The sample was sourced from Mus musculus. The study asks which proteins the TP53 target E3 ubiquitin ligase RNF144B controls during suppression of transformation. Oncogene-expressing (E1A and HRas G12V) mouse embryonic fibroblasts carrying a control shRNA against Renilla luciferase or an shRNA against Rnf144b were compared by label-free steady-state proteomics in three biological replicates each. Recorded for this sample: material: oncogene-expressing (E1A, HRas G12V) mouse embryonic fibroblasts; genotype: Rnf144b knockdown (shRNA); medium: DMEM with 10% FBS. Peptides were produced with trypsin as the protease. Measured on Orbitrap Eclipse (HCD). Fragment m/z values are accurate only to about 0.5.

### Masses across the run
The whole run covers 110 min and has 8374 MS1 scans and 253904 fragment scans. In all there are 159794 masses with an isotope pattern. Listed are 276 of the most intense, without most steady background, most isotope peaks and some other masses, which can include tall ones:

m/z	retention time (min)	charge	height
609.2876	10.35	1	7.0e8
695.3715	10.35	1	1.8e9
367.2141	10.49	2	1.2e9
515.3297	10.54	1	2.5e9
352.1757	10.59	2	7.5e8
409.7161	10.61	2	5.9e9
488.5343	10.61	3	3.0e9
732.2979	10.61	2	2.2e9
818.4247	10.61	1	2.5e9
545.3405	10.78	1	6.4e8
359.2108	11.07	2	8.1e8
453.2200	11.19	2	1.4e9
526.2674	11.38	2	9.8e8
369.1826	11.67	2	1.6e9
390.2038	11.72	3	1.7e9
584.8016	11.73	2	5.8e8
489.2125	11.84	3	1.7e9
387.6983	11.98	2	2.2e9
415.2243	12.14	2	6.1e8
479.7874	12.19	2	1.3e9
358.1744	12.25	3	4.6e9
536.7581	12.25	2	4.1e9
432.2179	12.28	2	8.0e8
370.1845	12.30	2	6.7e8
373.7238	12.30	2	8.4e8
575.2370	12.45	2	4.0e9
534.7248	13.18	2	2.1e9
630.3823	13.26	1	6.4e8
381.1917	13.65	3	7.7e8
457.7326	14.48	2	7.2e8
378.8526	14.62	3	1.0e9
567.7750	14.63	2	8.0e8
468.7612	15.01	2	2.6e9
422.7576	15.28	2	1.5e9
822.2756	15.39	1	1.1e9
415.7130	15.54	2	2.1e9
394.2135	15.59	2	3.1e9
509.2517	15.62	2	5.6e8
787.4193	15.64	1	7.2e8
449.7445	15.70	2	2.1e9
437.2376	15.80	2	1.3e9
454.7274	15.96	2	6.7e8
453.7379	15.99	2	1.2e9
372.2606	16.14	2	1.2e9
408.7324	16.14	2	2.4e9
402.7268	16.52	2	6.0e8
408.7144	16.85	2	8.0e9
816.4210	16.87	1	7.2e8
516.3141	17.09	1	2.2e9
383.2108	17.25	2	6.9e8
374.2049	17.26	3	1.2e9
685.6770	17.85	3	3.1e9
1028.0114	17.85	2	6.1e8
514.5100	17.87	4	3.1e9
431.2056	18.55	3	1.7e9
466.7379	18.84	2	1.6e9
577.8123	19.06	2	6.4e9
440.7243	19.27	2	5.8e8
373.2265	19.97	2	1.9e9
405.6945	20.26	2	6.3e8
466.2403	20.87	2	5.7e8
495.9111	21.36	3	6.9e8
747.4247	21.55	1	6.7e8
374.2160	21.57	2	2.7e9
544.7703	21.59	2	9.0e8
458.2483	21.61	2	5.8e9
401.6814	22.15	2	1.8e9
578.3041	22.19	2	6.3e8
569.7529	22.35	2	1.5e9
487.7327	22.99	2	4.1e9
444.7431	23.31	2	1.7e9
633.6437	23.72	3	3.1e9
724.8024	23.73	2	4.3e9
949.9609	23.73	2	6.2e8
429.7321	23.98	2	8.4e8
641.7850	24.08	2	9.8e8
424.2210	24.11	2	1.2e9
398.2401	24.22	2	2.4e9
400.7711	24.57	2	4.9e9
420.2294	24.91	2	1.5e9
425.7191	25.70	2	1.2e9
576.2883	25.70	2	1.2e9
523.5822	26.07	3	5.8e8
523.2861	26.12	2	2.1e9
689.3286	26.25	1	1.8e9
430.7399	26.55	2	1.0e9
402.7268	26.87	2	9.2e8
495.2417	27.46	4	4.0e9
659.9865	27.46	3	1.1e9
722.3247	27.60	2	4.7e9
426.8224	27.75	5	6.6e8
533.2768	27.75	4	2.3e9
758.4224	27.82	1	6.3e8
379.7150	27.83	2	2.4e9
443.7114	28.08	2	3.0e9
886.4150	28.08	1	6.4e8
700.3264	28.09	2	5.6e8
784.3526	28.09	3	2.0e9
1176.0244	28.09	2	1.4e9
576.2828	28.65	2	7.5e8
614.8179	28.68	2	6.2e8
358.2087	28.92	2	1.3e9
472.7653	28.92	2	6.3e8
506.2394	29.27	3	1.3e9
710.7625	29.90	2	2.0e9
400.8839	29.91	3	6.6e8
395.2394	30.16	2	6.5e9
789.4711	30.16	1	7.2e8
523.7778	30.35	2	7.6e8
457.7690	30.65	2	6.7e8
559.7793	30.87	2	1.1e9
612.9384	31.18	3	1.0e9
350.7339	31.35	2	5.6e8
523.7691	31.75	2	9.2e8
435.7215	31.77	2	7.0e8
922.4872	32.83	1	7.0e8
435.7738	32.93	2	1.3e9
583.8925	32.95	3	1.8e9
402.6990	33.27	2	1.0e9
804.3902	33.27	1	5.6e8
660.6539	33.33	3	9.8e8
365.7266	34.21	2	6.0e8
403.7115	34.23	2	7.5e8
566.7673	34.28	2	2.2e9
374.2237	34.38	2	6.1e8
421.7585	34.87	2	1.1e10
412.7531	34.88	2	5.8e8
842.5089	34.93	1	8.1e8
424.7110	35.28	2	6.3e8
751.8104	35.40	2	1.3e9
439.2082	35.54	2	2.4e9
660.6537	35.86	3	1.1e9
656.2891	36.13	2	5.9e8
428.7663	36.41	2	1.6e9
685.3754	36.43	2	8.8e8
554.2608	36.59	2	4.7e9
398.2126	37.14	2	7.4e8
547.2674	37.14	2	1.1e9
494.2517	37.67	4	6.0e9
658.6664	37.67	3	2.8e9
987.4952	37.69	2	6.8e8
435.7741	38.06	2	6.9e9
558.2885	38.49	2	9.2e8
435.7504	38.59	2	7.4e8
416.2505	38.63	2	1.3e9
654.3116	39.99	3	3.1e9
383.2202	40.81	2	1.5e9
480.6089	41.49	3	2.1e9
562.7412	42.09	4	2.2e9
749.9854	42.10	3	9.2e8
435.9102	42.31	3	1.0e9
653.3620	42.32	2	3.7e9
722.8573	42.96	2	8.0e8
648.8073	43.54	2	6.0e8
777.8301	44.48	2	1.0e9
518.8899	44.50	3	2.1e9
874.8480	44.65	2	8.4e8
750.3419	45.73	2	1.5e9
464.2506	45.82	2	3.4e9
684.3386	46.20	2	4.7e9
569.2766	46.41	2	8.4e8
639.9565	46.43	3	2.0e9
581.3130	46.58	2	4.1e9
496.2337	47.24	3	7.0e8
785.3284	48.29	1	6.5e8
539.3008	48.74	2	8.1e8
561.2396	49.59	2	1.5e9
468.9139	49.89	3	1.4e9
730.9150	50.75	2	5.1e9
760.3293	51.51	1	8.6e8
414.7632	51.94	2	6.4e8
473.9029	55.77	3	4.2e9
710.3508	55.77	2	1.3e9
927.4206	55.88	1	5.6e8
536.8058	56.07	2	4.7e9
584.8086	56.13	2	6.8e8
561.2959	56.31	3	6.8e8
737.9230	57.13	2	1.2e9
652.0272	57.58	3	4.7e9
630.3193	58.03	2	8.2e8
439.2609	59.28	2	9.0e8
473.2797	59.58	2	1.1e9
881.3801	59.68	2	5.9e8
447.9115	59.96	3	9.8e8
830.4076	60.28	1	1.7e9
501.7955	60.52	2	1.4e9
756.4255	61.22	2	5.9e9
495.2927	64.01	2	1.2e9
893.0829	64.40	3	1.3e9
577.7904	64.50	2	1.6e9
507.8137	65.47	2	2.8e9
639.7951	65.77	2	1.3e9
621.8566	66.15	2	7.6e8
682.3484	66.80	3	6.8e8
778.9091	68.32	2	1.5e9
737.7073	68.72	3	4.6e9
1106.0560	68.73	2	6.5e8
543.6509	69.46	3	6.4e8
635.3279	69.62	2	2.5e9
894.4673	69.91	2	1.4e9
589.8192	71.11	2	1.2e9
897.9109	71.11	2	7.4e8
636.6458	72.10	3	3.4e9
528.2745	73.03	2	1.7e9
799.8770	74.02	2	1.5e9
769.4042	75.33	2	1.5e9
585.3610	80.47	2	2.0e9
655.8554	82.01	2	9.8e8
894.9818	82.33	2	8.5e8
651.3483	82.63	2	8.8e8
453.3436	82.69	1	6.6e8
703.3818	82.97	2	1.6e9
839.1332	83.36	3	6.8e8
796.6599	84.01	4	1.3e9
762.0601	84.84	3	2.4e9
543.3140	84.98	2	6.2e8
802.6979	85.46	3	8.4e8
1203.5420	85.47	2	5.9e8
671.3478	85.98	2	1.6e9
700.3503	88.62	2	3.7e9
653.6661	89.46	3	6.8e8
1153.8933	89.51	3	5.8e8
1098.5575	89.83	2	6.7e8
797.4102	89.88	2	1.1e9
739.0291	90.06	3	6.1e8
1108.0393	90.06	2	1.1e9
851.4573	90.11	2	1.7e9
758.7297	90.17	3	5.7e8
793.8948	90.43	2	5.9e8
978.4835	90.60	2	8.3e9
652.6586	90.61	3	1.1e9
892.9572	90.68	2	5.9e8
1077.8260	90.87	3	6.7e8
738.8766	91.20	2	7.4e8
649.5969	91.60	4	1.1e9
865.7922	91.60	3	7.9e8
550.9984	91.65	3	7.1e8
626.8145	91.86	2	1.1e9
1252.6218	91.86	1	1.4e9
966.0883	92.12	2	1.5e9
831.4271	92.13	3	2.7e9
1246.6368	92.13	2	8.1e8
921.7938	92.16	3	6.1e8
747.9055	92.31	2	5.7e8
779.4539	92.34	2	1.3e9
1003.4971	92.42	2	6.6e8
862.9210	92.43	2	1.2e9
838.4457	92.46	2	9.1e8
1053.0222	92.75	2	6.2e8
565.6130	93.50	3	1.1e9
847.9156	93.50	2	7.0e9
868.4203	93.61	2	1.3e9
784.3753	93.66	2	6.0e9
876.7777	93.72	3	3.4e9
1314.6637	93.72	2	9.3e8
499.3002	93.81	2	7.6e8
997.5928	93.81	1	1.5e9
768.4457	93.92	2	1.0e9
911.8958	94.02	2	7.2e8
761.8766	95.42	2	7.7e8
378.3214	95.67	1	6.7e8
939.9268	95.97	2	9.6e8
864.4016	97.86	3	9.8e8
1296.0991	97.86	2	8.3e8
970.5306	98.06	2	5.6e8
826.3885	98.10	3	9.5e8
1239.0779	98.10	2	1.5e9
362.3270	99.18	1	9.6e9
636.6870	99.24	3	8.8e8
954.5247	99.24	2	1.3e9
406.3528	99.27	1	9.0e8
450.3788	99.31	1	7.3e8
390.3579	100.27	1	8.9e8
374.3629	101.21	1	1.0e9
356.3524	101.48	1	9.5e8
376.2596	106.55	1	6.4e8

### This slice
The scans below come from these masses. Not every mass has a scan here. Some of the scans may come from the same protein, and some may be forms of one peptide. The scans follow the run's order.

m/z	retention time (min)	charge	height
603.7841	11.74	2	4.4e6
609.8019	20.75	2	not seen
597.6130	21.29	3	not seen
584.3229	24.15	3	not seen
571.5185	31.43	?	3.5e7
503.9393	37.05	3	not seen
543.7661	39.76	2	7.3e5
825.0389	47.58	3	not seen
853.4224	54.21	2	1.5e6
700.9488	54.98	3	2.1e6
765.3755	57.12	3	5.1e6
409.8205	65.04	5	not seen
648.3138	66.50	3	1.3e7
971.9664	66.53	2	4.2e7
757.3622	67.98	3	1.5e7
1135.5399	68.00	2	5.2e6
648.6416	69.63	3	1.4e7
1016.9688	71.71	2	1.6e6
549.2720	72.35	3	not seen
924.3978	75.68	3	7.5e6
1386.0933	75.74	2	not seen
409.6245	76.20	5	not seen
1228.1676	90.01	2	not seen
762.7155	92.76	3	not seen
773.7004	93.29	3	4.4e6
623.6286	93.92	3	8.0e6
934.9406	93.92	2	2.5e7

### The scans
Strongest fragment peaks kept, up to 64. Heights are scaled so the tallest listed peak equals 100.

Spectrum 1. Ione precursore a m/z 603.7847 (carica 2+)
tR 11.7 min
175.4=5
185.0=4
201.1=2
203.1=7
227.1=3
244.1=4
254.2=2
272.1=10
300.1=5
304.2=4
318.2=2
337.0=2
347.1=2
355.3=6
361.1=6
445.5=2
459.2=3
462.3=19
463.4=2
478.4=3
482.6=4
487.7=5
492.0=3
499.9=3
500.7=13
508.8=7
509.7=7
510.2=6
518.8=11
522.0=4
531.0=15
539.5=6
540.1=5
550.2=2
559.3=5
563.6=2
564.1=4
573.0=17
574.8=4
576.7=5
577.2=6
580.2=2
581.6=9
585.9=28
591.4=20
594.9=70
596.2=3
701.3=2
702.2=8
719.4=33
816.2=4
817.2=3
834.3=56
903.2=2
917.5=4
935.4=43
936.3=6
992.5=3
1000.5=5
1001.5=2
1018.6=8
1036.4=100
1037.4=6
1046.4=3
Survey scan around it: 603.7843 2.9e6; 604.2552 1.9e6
Fragment assignments: {"244.1": "a3", "254.2": "b3-18", "272.1": "b3", "304.2": "y2", "355.3": "b4-18", "361.1": "y3", "462.3": "y4", "463.4": "y4 13C", "518.8": "y9^2+", "591.4": "y5", "594.9": "precursor-18^2+", "701.3": "y6-18", "702.2": "y6-17", "719.4": "y6", "834.3": "y7", "935.4": "y8", "936.3": "y8 13C", "1036.4": "y9", "1037.4": "y9 13C"}
First choice: AVTTDQETGER
Match probability: 0.99
Runners-up: -

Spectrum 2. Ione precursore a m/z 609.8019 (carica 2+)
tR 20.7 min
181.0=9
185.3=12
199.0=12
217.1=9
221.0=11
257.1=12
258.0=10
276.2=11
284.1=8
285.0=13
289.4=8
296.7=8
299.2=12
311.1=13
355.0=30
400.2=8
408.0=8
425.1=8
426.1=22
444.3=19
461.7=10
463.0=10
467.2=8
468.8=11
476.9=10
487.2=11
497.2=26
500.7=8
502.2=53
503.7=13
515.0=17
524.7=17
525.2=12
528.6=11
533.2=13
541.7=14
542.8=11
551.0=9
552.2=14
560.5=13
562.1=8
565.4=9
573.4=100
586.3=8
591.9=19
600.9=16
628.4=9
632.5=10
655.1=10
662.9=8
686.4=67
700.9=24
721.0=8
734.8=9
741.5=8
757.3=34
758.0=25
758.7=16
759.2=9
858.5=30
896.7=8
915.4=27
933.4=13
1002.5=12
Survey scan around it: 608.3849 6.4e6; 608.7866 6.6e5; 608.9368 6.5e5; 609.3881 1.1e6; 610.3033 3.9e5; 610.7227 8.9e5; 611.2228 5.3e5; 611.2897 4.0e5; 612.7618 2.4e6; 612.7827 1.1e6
Fragment assignments: {"199.0": "b2-18", "217.1": "b2", "276.2": "y2", "502.2": "y4", "533.2": "b6", "573.4": "y5", "600.9": "precursor-18^2+", "686.4": "y6", "757.3": "y7", "858.5": "y8", "915.4": "y9", "1002.5": "y10"}
First choice: ESSGTAIAPETR
Match probability: 0.99
Runners-up: -

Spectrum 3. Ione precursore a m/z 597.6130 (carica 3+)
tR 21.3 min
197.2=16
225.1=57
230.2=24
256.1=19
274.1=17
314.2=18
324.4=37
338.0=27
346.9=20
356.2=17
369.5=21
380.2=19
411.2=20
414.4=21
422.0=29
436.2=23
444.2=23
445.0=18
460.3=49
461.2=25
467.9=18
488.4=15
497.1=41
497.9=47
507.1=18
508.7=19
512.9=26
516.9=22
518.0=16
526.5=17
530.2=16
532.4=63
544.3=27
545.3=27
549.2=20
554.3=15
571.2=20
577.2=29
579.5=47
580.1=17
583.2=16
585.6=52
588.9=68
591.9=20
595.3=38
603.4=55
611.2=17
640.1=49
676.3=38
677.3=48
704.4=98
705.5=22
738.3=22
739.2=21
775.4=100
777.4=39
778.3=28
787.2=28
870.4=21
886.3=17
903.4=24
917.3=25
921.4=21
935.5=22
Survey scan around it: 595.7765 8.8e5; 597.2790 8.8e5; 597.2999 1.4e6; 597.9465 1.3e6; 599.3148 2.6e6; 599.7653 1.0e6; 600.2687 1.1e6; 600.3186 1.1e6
Fragment assignments: {"197.2": "b4^2+ or a2", "225.1": "b2", "508.7": "b9^2+", "532.4": "y5", "544.3": "b10^2+", "591.9": "precursor-18^3+", "603.4": "y6", "640.1": "b6", "704.4": "y7", "705.5": "y7 13C", "775.4": "y8", "787.2": "b7", "903.4": "y9"}
First choice: SHPAC[Carbamidomethyl]SFTQATATQGAR
Match probability: 0.99
Runners-up: -

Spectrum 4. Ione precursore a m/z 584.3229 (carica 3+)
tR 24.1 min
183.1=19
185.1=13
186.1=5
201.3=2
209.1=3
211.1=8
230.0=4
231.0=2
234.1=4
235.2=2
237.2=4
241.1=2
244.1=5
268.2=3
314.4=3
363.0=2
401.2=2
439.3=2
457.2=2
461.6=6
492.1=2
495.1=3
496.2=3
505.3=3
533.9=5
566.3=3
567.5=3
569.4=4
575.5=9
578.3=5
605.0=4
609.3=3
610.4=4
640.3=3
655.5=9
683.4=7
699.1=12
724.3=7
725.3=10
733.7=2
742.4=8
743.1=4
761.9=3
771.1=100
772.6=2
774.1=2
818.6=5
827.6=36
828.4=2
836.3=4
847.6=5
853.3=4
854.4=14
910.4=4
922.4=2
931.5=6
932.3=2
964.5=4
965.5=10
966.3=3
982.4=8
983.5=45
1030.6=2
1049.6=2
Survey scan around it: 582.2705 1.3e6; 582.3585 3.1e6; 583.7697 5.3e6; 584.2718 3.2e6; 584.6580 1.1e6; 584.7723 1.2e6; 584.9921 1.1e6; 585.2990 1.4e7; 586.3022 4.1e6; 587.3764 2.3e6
Fragment assignments: {"183.1": "a2", "211.1": "b2", "268.2": "b3", "569.4": "y10^2+", "605.0": "y11^2+", "655.5": "y12^2+", "699.1": "y13^2+", "725.3": "b15^2+", "742.4": "y14^2+", "771.1": "y15^2+", "827.6": "y16^2+", "910.4": "b10"}
First choice: PLGSSTAAPQRPIATQR
Match probability: 0.99
Runners-up: -

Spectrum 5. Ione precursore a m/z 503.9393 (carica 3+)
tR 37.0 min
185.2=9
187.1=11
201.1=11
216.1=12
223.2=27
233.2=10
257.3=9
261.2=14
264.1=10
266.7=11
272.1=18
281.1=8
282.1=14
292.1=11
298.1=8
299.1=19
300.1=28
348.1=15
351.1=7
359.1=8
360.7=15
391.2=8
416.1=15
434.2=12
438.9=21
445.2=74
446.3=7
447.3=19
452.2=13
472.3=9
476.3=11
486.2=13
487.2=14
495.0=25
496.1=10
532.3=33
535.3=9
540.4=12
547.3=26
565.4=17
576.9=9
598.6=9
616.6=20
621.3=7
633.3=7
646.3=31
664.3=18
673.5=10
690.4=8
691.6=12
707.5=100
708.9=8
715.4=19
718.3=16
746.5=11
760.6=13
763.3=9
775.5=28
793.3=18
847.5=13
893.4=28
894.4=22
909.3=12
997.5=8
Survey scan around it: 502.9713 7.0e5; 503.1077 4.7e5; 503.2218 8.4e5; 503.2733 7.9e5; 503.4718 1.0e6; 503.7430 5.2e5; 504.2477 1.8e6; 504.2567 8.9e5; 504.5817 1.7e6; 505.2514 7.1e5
Fragment assignments: {"201.1": "b2", "298.1": "b3-18", "438.9": "b8^2+", "445.2": "b4", "446.3": "b4 13C", "532.3": "b5", "633.3": "y5", "646.3": "y11-18^2+ or y11-17^2+", "793.3": "y6"}
First choice: SLDESALC[Carbamidomethyl]IFILK with an M+1 precursor
Match probability: 0.80
Runners-up: -

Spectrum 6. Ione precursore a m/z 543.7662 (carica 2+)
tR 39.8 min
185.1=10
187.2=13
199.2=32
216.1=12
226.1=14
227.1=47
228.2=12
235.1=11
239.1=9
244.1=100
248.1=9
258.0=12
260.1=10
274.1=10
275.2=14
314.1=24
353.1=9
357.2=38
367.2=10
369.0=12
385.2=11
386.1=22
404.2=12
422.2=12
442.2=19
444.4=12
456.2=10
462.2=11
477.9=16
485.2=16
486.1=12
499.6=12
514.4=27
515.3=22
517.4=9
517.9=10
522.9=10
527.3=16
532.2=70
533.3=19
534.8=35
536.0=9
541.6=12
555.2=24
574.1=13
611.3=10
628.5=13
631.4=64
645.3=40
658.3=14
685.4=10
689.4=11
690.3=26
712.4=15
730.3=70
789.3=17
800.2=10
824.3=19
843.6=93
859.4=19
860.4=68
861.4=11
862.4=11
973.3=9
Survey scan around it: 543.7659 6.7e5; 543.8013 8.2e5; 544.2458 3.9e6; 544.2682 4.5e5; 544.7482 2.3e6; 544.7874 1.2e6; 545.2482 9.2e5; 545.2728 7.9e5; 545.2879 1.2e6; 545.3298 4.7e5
Fragment assignments: {"275.2": "y2", "314.1": "b3", "404.2": "y3", "442.2": "b4", "532.2": "y4", "533.3": "y4 13C", "534.8": "precursor-18^2+", "555.2": "b5", "645.3": "y5"}
First choice: [Gln->pyro-Glu]-QAMQIQEQK
Match probability: 0.99
Runners-up: -

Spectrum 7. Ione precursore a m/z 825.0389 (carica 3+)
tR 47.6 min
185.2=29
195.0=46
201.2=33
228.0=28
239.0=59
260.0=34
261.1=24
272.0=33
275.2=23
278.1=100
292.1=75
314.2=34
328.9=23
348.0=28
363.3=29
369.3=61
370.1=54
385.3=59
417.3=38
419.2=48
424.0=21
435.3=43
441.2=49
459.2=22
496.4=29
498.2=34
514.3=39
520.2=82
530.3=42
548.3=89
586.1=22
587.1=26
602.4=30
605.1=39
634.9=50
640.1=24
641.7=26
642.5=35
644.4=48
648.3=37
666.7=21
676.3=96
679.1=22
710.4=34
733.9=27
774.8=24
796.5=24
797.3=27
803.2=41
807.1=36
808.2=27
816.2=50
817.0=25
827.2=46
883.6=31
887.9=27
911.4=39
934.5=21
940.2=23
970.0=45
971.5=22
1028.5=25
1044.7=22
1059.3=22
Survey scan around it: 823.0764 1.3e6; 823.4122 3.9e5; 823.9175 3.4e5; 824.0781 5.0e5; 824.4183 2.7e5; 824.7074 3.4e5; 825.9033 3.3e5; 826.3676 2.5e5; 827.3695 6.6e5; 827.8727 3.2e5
Fragment assignments: {"185.2": "y3^2+", "272.0": "y2", "369.3": "y3", "459.2": "a4", "498.2": "y4", "796.5": "y7", "816.2": "y15^2+", "883.6": "y8"}
First choice: EGYHQLNAGIEGC[Carbamidomethyl]C[Carbamidomethyl]SGIQEPPR with an M+1 precursor
Match probability: 0.60
Runners-up: -

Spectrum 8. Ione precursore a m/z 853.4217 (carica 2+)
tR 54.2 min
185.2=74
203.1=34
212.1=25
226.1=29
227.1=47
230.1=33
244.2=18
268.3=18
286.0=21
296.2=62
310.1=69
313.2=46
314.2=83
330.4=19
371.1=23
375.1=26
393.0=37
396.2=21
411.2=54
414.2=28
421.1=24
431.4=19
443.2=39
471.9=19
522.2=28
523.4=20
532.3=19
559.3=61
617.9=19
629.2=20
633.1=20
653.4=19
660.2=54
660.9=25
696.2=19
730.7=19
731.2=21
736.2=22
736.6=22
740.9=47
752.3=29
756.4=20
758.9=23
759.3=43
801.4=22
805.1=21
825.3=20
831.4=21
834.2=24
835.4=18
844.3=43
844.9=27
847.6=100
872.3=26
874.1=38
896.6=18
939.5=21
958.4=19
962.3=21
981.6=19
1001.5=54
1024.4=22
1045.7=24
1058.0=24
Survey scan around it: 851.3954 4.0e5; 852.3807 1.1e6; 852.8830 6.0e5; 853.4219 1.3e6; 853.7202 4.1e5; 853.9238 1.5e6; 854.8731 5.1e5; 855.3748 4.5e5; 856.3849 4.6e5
Fragment assignments: {"185.2": "b2", "296.2": "b3-17", "313.2": "b3", "396.2": "b4-18", "414.2": "b4", "559.3": "y6", "660.2": "y7", "759.3": "y8", "844.3": "precursor-18^2+", "872.3": "y9", "1001.5": "y10"}
First choice: ALQTYQEIVTSHSAAS
Match probability: 0.99
Runners-up: -

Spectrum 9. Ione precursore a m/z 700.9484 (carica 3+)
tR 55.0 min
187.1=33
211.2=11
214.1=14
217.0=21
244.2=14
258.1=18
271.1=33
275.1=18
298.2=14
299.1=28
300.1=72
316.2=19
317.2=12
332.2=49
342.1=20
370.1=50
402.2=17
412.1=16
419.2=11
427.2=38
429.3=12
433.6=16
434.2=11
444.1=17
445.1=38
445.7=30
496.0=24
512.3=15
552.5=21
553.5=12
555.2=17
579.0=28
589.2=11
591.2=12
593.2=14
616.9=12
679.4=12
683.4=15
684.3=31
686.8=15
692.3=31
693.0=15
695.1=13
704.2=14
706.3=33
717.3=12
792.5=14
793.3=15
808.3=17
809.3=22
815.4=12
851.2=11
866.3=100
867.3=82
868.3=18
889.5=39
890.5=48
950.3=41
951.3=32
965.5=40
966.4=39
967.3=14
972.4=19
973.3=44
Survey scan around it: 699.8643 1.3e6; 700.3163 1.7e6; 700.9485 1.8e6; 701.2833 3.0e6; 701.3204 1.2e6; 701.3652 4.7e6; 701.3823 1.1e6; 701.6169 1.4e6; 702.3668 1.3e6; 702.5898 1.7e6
Fragment assignments: {"187.1": "b2", "244.2": "b3", "591.2": "y5", "692.3": "b6", "695.1": "precursor-18^3+", "706.3": "y6", "866.3": "y7", "950.3": "b8", "951.3": "b8 13C", "965.5": "y8"}
First choice: VSGQC[Carbamidomethyl]C[Carbamidomethyl]EEWVC[Carbamidomethyl]DEDSIK
Match probability: 0.99
Runners-up: -

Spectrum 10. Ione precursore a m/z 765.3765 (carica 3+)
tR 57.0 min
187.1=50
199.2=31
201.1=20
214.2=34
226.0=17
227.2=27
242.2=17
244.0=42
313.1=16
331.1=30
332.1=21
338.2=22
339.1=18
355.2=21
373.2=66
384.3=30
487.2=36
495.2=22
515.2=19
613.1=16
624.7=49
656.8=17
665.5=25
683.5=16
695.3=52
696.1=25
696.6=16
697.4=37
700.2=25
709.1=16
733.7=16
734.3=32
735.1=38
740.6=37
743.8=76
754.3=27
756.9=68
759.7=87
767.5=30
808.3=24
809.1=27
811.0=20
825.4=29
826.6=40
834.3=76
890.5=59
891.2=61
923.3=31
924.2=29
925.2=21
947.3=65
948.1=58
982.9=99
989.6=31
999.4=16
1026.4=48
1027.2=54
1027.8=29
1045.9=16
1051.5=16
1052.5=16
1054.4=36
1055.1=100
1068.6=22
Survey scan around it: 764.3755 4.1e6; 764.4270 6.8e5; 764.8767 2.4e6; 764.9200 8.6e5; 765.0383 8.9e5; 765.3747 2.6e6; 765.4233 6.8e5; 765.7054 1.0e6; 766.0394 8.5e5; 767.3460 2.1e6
Fragment assignments: {"214.2": "a2", "242.2": "b2", "338.2": "b3-17", "355.2": "b3", "495.2": "y3", "695.3": "y5", "743.8": "b14^2+", "808.3": "y6", "923.3": "y7", "1026.4": "y18^2+", "1051.5": "y8"}
First choice: QLIIVHGPPEASQDLAEC[Carbamidomethyl]C[Carbamidomethyl]R with an M+1 precursor
Match probability: 0.45
Runners-up: THRHSGGSARTATAASEQSPGAR with an M+1 precursor 0.10
More than one peptide fits the precursor and some of the fragments.

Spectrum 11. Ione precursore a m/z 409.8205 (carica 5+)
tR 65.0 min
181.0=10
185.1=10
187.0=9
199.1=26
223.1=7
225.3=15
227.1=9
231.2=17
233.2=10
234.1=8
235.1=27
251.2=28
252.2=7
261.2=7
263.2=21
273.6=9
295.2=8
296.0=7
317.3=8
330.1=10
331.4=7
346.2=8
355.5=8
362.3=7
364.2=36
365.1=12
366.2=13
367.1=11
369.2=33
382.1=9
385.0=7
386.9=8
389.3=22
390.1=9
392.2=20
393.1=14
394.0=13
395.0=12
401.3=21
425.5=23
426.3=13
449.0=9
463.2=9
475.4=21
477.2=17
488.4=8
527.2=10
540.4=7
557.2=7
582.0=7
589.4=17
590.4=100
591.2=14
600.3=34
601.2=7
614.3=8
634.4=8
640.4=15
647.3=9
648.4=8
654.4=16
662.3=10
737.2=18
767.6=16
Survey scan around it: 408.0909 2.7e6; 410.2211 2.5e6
Fragment assignments: {"251.2": "b2", "346.2": "b3-18", "364.2": "b3", "365.1": "b3 13C", "369.2": "y5^2+", "463.2": "y3", "475.4": "y7^2+", "590.4": "y9^2+", "600.3": "y4", "601.2": "y4 13C", "640.4": "b5", "737.2": "y5"}
First choice: LHLIYLIN[Deamidated]DVLHHC[Carbamidomethyl]QR
Match probability: 0.95
Runners-up: -

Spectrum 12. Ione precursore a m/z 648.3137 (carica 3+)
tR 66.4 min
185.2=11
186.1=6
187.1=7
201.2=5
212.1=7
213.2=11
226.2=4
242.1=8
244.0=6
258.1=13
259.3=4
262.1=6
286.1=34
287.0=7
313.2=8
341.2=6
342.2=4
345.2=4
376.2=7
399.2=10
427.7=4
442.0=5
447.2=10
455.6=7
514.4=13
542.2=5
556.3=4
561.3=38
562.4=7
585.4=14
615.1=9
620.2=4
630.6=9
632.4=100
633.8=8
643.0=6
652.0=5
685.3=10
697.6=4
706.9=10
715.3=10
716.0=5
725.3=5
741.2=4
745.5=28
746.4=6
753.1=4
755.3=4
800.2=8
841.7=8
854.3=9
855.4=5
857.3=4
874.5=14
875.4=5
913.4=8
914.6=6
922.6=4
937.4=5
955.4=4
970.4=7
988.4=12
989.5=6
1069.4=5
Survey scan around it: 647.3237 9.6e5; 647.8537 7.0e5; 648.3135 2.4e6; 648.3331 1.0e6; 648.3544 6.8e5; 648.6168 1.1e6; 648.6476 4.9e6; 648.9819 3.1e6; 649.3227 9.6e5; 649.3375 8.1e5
Fragment assignments: {"258.1": "a2 or b4^2+", "262.1": "y2", "286.1": "b2", "376.2": "y3", "399.2": "b3", "447.2": "y4", "514.4": "b4", "561.3": "y5", "562.4": "y5 13C", "632.4": "y6", "715.3": "y13^2+", "725.3": "b6", "745.5": "y7", "746.4": "y7 13C", "854.3": "b7", "855.4": "b7 13C", "874.5": "y8", "875.4": "y8 13C", "913.4": "y16-18^2+", "922.6": "y16^2+", "955.4": "b8", "970.4": "y9-18", "988.4": "y9", "989.5": "y9 13C", "1069.4": "b9"}
First choice: VWLDPNETNEIANANSR
Match probability: 0.99
Runners-up: -

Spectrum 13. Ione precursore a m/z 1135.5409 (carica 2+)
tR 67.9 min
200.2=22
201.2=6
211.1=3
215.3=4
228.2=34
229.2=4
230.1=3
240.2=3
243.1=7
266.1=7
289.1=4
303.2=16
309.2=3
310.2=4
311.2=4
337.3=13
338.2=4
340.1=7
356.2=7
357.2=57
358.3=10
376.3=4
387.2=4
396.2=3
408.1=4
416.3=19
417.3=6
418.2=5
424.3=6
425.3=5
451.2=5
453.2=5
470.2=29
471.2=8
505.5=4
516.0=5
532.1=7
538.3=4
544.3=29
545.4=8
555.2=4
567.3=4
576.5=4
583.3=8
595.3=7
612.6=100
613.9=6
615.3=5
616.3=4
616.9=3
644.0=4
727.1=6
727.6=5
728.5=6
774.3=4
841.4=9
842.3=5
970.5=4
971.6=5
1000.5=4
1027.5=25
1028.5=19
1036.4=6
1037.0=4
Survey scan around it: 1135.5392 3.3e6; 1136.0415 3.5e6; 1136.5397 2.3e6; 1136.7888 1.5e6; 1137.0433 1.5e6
Fragment assignments: {"200.2": "a2", "211.1": "b2-17", "228.2": "b2", "303.2": "y2", "340.1": "b3-17", "357.2": "b3", "358.3": "b3 13C", "416.3": "y3", "417.3": "y3 13C", "453.2": "b4-17", "470.2": "b4", "471.2": "b4 13C", "583.3": "b5", "595.3": "y5-17", "612.6": "y5", "841.4": "y7", "842.3": "y7 13C", "970.5": "y8", "1000.5": "b8", "1027.5": "y9", "1028.5": "y9 13C"}
First choice: NIELIC[Carbamidomethyl]QENEGENDPVLQR
Match probability: 0.99
Runners-up: -

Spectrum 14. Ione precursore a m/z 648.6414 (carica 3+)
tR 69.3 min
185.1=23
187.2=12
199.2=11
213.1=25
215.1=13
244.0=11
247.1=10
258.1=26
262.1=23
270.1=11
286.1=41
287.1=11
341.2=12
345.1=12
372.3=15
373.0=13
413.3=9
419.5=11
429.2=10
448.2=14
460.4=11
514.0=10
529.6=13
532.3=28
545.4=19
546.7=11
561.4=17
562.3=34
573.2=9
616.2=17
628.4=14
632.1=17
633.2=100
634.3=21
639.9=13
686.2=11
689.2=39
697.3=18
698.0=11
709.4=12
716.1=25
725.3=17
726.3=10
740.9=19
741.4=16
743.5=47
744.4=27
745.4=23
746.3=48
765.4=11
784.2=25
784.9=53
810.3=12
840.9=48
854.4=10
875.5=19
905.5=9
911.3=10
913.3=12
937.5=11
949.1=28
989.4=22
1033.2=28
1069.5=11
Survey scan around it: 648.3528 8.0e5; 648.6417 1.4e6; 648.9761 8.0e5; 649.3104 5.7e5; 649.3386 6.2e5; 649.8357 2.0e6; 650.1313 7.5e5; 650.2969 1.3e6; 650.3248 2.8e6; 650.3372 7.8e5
Against scan 12, the neutral mass is about 0.98 Da heavier. Recurring here: scan 12's b2, b6, b7, b9 and y2.
Fragment assignments: {"244.0": "y2-18", "258.1": "a2", "262.1": "y2", "286.1": "b2", "448.2": "y4", "562.3": "y5", "616.2": "y6-17", "633.2": "y6", "634.3": "y6 13C", "697.3": "a6", "716.1": "y13^2+", "725.3": "b6", "726.3": "b6 13C", "746.3": "y7", "854.4": "b7", "875.5": "y8", "989.4": "y9", "1069.5": "b9"}
First choice: VWLDPNETNEIANAN[Deamidated]SR
Match probability: 0.55
Runners-up: VWLDPNETNEIAN[Deamidated]ANSR 0.30
The doubt is over which residue is modified.

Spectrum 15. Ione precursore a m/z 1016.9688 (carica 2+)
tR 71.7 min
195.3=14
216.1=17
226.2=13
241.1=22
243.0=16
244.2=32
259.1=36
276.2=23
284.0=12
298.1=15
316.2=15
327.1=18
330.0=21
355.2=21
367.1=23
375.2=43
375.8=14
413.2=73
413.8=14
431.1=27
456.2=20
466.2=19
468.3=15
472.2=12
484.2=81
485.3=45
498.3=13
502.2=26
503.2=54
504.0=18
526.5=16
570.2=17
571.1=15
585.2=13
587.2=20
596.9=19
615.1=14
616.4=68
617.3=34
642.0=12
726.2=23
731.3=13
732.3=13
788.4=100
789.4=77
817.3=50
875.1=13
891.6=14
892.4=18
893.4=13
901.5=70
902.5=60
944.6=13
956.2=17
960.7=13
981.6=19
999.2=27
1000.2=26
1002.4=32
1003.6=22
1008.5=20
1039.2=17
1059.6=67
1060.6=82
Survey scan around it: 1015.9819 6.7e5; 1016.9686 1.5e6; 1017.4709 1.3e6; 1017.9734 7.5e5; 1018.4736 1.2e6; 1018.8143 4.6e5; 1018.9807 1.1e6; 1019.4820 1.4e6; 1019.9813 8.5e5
Fragment assignments: {"241.1": "b2-18", "259.1": "b2", "276.2": "y2", "298.1": "b3-18", "316.2": "b3", "375.2": "y3", "413.2": "b4-18", "431.1": "b4", "484.2": "b5-18", "502.2": "b5", "503.2": "y4", "587.2": "a6", "616.4": "y5", "617.3": "y5 13C", "731.3": "y6", "788.4": "y7", "901.5": "y8", "1002.4": "y9", "1003.6": "y9 13C", "1059.6": "y10"}
First choice: EEGDALEDDGTLGDIQVTR
Match probability: 0.99
Runners-up: -

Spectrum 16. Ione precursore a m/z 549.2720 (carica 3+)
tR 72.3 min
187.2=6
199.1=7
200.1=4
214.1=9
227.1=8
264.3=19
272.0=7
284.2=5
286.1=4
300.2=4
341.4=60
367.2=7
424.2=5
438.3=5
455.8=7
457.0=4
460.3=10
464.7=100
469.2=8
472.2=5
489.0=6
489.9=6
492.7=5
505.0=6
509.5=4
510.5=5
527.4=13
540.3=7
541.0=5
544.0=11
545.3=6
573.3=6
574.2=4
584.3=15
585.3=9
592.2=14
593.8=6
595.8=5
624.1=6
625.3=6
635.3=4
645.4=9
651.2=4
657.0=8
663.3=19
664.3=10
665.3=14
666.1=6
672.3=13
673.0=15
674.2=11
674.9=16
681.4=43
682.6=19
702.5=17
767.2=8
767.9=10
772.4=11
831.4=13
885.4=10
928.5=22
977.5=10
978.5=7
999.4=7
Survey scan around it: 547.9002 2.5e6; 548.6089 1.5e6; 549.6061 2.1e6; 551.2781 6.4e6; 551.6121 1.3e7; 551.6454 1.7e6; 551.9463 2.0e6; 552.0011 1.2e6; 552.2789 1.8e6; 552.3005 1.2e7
Fragment assignments: {"264.3": "y5^2+", "341.4": "y7^2+ or y3-18", "527.4": "y5", "584.3": "y6", "651.2": "b6-18", "663.3": "y7-18 or y15-18^2+", "672.3": "y15^2+", "681.4": "y7", "682.6": "y7 13C", "977.5": "y11", "978.5": "y11 13C"}
First choice: [Acetyl]-MEPGPDGPAAPGPAAIR
Match probability: 0.99
Runners-up: -

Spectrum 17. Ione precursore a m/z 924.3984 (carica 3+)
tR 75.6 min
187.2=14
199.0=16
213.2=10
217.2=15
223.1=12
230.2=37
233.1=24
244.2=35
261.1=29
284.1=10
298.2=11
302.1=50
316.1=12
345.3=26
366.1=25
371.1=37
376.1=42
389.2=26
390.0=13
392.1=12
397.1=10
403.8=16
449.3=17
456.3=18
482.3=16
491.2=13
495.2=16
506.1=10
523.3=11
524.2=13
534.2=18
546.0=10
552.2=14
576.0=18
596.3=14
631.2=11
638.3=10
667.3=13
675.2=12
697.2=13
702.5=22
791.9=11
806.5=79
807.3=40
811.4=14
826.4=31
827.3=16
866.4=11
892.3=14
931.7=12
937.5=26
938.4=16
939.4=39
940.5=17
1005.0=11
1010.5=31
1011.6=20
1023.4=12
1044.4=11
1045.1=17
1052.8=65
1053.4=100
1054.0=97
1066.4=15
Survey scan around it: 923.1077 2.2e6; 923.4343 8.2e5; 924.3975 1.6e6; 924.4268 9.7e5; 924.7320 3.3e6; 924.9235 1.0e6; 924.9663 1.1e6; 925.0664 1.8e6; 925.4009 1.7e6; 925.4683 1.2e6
Fragment assignments: {"244.2": "y2", "284.1": "b3-18", "302.1": "b3", "345.3": "y3", "371.1": "b4-18", "389.2": "b4", "403.8": "y7^2+", "482.3": "y4", "524.2": "a5", "534.2": "b5-18", "552.2": "b5", "667.3": "b6", "791.9": "y14^2+", "806.5": "y7", "807.3": "y7 13C", "937.5": "y8", "938.4": "y8 13C", "1053.4": "y18^2+"}
First choice: DGESYDPYDFSEAETQMPQVHTPK
Match probability: 0.90
Runners-up: -

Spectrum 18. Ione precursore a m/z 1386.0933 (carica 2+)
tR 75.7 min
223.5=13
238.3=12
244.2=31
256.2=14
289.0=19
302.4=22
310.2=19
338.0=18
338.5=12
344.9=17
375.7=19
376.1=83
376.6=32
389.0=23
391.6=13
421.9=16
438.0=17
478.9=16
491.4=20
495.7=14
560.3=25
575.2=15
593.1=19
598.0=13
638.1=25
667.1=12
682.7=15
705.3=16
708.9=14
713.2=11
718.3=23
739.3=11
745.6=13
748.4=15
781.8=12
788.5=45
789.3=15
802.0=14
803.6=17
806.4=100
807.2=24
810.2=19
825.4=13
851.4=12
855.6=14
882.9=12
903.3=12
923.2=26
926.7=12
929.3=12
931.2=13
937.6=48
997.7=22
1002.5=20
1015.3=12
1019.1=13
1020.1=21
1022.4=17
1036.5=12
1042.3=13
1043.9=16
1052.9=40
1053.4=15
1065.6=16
Same neutral mass as scan 17, in a different charge state and at about the same time. Shared peaks include that scan's b4, b6, y2, y7, y8 and y18^2+.
Fragment assignments: {"244.2": "y2", "389.0": "b4", "667.1": "b6", "748.4": "y13^2+", "806.4": "y7", "937.6": "y8", "1042.3": "b9", "1052.9": "y18^2+", "1065.6": "y9"}
First choice: DGESYDPYDFSEAETQMPQVHTPK
Match probability: 0.99
Runners-up: -

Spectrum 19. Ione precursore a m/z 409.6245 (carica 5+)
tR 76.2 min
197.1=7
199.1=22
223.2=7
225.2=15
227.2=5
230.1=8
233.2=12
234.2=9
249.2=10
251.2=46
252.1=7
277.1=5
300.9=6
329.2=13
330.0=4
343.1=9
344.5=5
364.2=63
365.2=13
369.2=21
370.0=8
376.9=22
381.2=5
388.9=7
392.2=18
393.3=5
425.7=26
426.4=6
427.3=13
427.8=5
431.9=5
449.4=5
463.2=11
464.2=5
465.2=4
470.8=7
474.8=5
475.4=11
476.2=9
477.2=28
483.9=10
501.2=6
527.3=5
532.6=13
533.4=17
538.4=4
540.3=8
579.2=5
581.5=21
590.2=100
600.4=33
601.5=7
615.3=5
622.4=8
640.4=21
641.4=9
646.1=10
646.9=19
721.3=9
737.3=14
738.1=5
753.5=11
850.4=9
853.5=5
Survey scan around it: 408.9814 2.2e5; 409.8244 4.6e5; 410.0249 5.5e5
Relative to scan 11, this peptide measures about 0.98 Da lighter. The peaks in common include scan 11's b3, b5, y3, y4, y5, y5^2+, y7^2+ and y9^2+.
Fragment assignments: {"223.2": "a2", "233.2": "b2-18", "251.2": "b2", "364.2": "b3", "365.2": "b3 13C", "369.2": "y5^2+", "463.2": "y3", "475.4": "y7^2+", "590.2": "y9^2+", "600.4": "y4", "601.5": "y4 13C", "622.4": "b5-18", "640.4": "b5", "641.4": "b5 13C", "737.3": "y5", "753.5": "b6", "850.4": "y6"}
First choice: LHLIYLINDVLHHC[Carbamidomethyl]QR
Match probability: 0.99
Runners-up: -

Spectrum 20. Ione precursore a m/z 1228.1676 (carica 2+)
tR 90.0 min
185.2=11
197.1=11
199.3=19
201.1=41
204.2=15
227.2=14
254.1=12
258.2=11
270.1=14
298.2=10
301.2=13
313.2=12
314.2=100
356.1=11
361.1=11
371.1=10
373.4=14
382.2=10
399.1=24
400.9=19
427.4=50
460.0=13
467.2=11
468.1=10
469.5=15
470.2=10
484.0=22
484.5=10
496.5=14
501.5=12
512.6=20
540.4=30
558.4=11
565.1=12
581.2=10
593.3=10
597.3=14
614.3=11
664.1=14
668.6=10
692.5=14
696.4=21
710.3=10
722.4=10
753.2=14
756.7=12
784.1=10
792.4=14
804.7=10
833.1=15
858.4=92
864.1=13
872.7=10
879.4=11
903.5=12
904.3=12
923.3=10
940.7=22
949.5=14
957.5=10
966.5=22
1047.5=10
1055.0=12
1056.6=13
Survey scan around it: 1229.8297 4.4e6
Fragment assignments: {"201.1": "b2", "227.2": "y2-17", "314.2": "b3", "427.4": "b4", "501.5": "y4", "540.4": "b5", "614.3": "y5", "858.4": "y7", "1056.6": "y9"}
First choice: AELLISTVGPEEC[Carbamidomethyl]VVPFLTRPK
Match probability: 0.90
Runners-up: -

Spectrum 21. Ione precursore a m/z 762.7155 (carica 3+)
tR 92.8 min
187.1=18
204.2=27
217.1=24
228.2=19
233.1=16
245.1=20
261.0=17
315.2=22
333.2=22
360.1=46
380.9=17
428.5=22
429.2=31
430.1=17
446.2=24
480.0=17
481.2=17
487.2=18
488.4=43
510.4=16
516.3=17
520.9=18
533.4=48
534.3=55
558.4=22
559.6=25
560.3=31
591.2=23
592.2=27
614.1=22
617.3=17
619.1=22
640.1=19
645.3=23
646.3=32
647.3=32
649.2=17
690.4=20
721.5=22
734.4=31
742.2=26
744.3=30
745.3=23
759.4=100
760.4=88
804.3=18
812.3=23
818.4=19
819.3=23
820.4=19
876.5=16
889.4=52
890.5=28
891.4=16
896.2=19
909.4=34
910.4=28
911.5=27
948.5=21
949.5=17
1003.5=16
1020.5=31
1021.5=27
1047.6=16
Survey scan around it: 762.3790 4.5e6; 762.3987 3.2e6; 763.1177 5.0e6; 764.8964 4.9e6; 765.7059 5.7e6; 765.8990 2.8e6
Fragment assignments: {"187.1": "y2-17", "204.2": "y2", "233.1": "a2", "315.2": "y3-18", "333.2": "y3", "429.2": "b7^2+ or y4-17", "446.2": "y4", "516.3": "b4", "533.4": "y5", "617.3": "a5", "645.3": "b5", "646.3": "y6", "759.4": "b6", "760.4": "y7", "889.4": "y8", "890.5": "y8 13C", "1003.5": "b8", "1020.5": "y9"}
First choice: IFRVENPFDFMENISLEGK with an M+1 precursor
Match probability: 0.99
Runners-up: -

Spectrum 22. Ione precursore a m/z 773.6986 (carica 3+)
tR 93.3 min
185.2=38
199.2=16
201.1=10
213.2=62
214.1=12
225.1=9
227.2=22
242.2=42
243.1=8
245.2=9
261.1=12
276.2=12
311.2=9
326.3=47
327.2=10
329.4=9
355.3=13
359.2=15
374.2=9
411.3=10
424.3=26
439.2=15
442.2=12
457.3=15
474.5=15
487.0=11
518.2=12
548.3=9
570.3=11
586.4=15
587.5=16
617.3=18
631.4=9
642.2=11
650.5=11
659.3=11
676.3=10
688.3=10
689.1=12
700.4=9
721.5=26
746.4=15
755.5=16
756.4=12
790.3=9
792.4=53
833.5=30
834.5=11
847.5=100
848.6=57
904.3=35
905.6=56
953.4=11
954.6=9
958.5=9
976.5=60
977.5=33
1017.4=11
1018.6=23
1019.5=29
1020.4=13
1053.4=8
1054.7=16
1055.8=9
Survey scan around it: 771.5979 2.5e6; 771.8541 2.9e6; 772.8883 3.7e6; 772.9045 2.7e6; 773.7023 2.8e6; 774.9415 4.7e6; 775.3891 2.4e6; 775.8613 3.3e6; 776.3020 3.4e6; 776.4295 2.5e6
Fragment assignments: {"276.2": "y2", "518.2": "y4", "617.3": "y5", "746.4": "y6", "833.5": "y7", "834.5": "y7 13C", "904.3": "b8", "1017.4": "b9", "1019.5": "y9", "1020.4": "y9 13C"}
First choice: DSLDDQDDLLGLDASEVELTR
Match probability: 0.90
Runners-up: -

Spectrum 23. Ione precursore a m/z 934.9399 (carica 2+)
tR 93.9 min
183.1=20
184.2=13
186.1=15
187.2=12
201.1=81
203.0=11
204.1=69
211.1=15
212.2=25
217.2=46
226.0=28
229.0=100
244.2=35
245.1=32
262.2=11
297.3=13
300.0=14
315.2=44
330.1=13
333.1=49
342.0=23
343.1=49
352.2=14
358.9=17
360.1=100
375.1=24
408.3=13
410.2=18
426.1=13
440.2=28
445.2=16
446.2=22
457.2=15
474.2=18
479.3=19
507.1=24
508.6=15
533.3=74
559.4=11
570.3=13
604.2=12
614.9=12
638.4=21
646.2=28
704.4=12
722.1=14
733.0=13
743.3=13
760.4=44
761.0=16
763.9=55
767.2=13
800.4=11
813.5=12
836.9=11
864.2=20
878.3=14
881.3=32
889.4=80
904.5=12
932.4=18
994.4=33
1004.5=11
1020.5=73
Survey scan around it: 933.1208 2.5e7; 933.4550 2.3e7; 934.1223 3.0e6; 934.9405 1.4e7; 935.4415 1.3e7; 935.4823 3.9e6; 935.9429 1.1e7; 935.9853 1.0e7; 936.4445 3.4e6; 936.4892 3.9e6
Fragment assignments: {"186.1": "y2-18", "201.1": "a2", "204.1": "y2", "211.1": "b2-18", "229.0": "b2", "315.2": "a3", "333.1": "y3", "343.1": "b3", "440.2": "b4", "445.2": "y8^2+", "446.2": "y4", "533.3": "y5", "646.2": "y6", "743.3": "y7-17", "760.4": "y7", "763.9": "y13^2+", "889.4": "y8", "1020.5": "y9"}
First choice: VENPFDFMENISLEGK
Match probability: 0.99
Runners-up: -

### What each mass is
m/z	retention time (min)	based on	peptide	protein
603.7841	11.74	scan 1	AVTTDQETGER	Mcm3
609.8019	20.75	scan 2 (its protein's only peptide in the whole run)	ESSGTAIAPETR	Wwp2 (rests on one peptide)
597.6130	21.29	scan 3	SHPAC[Carbamidomethyl]SFTQATATQGAR	Adat3
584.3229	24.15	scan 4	PLGSSTAAPQRPIATQR	Mapre1
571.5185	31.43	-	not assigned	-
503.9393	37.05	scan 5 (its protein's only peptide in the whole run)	SLDESALC[Carbamidomethyl]IFILK with an M+1 precursor (uncertain)	Plxna4, if the peptide is right (rests on one peptide)
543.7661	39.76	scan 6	[Gln->pyro-Glu]-QAMQIQEQK	Smc4
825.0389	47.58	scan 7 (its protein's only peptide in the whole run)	EGYHQLNAGIEGC[Carbamidomethyl]C[Carbamidomethyl]SGIQEPPR with an M+1 precursor (uncertain)	Shroom2, if the peptide is right (rests on one peptide)
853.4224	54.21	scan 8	ALQTYQEIVTSHSAAS	Mrps22
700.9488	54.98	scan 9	VSGQC[Carbamidomethyl]C[Carbamidomethyl]EEWVC[Carbamidomethyl]DEDSIK	Ccn1
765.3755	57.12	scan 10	QLIIVHGPPEASQDLAEC[Carbamidomethyl]C[Carbamidomethyl]R with an M+1 precursor (only a guess)	Cpsf2, if the peptide is right
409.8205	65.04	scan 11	LHLIYLIN[Deamidated]DVLHHC[Carbamidomethyl]QR	Cherp
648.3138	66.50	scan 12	VWLDPNETNEIANANSR	Rpl19
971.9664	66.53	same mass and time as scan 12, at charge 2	VWLDPNETNEIANANSR	Rpl19
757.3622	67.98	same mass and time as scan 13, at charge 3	NIELIC[Carbamidomethyl]QENEGENDPVLQR	Mapre1
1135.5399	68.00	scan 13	NIELIC[Carbamidomethyl]QENEGENDPVLQR	Mapre1
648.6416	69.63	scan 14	VWLDPNETNEIANAN[Deamidated]SR (site uncertain)	Rpl19
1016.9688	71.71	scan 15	EEGDALEDDGTLGDIQVTR	Trmt1l
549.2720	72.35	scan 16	[Acetyl]-MEPGPDGPAAPGPAAIR	Srm
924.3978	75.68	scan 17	DGESYDPYDFSEAETQMPQVHTPK	Mcm3
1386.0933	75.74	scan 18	DGESYDPYDFSEAETQMPQVHTPK	Mcm3
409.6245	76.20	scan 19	LHLIYLINDVLHHC[Carbamidomethyl]QR	Cherp
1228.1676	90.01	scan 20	AELLISTVGPEEC[Carbamidomethyl]VVPFLTRPK	Mars1
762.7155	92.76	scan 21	IFRVENPFDFMENISLEGK with an M+1 precursor	Rrm2
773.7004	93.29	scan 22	DSLDDQDDLLGLDASEVELTR	Ccn1
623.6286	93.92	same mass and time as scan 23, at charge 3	VENPFDFMENISLEGK	Rrm2
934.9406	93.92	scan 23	VENPFDFMENISLEGK	Rrm2

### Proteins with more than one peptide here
- Scans 1, 17 and 18: 2 peptides of DNA replication licensing factor MCM3 (Mcm3, P25206). These scans cover residues 381-391 and 698-721 of its 812 residues.
- Scans 4 and 13: 2 peptides of Microtubule-associated protein RP/EB family member 1 (Mapre1, Q61166). These scans cover residues 152-168 and 223-241 of its 268 residues.
- Scans 9 and 22: 2 peptides of CCN family member 1 (Ccn1, P18406). These scans cover residues 153-190 of its 379 residues.
- Scans 21 and 23: 2 peptides of Ribonucleoside-diphosphate reductase subunit M2 (Rrm2, P11157). These scans cover residues 341-359 of its 390 residues.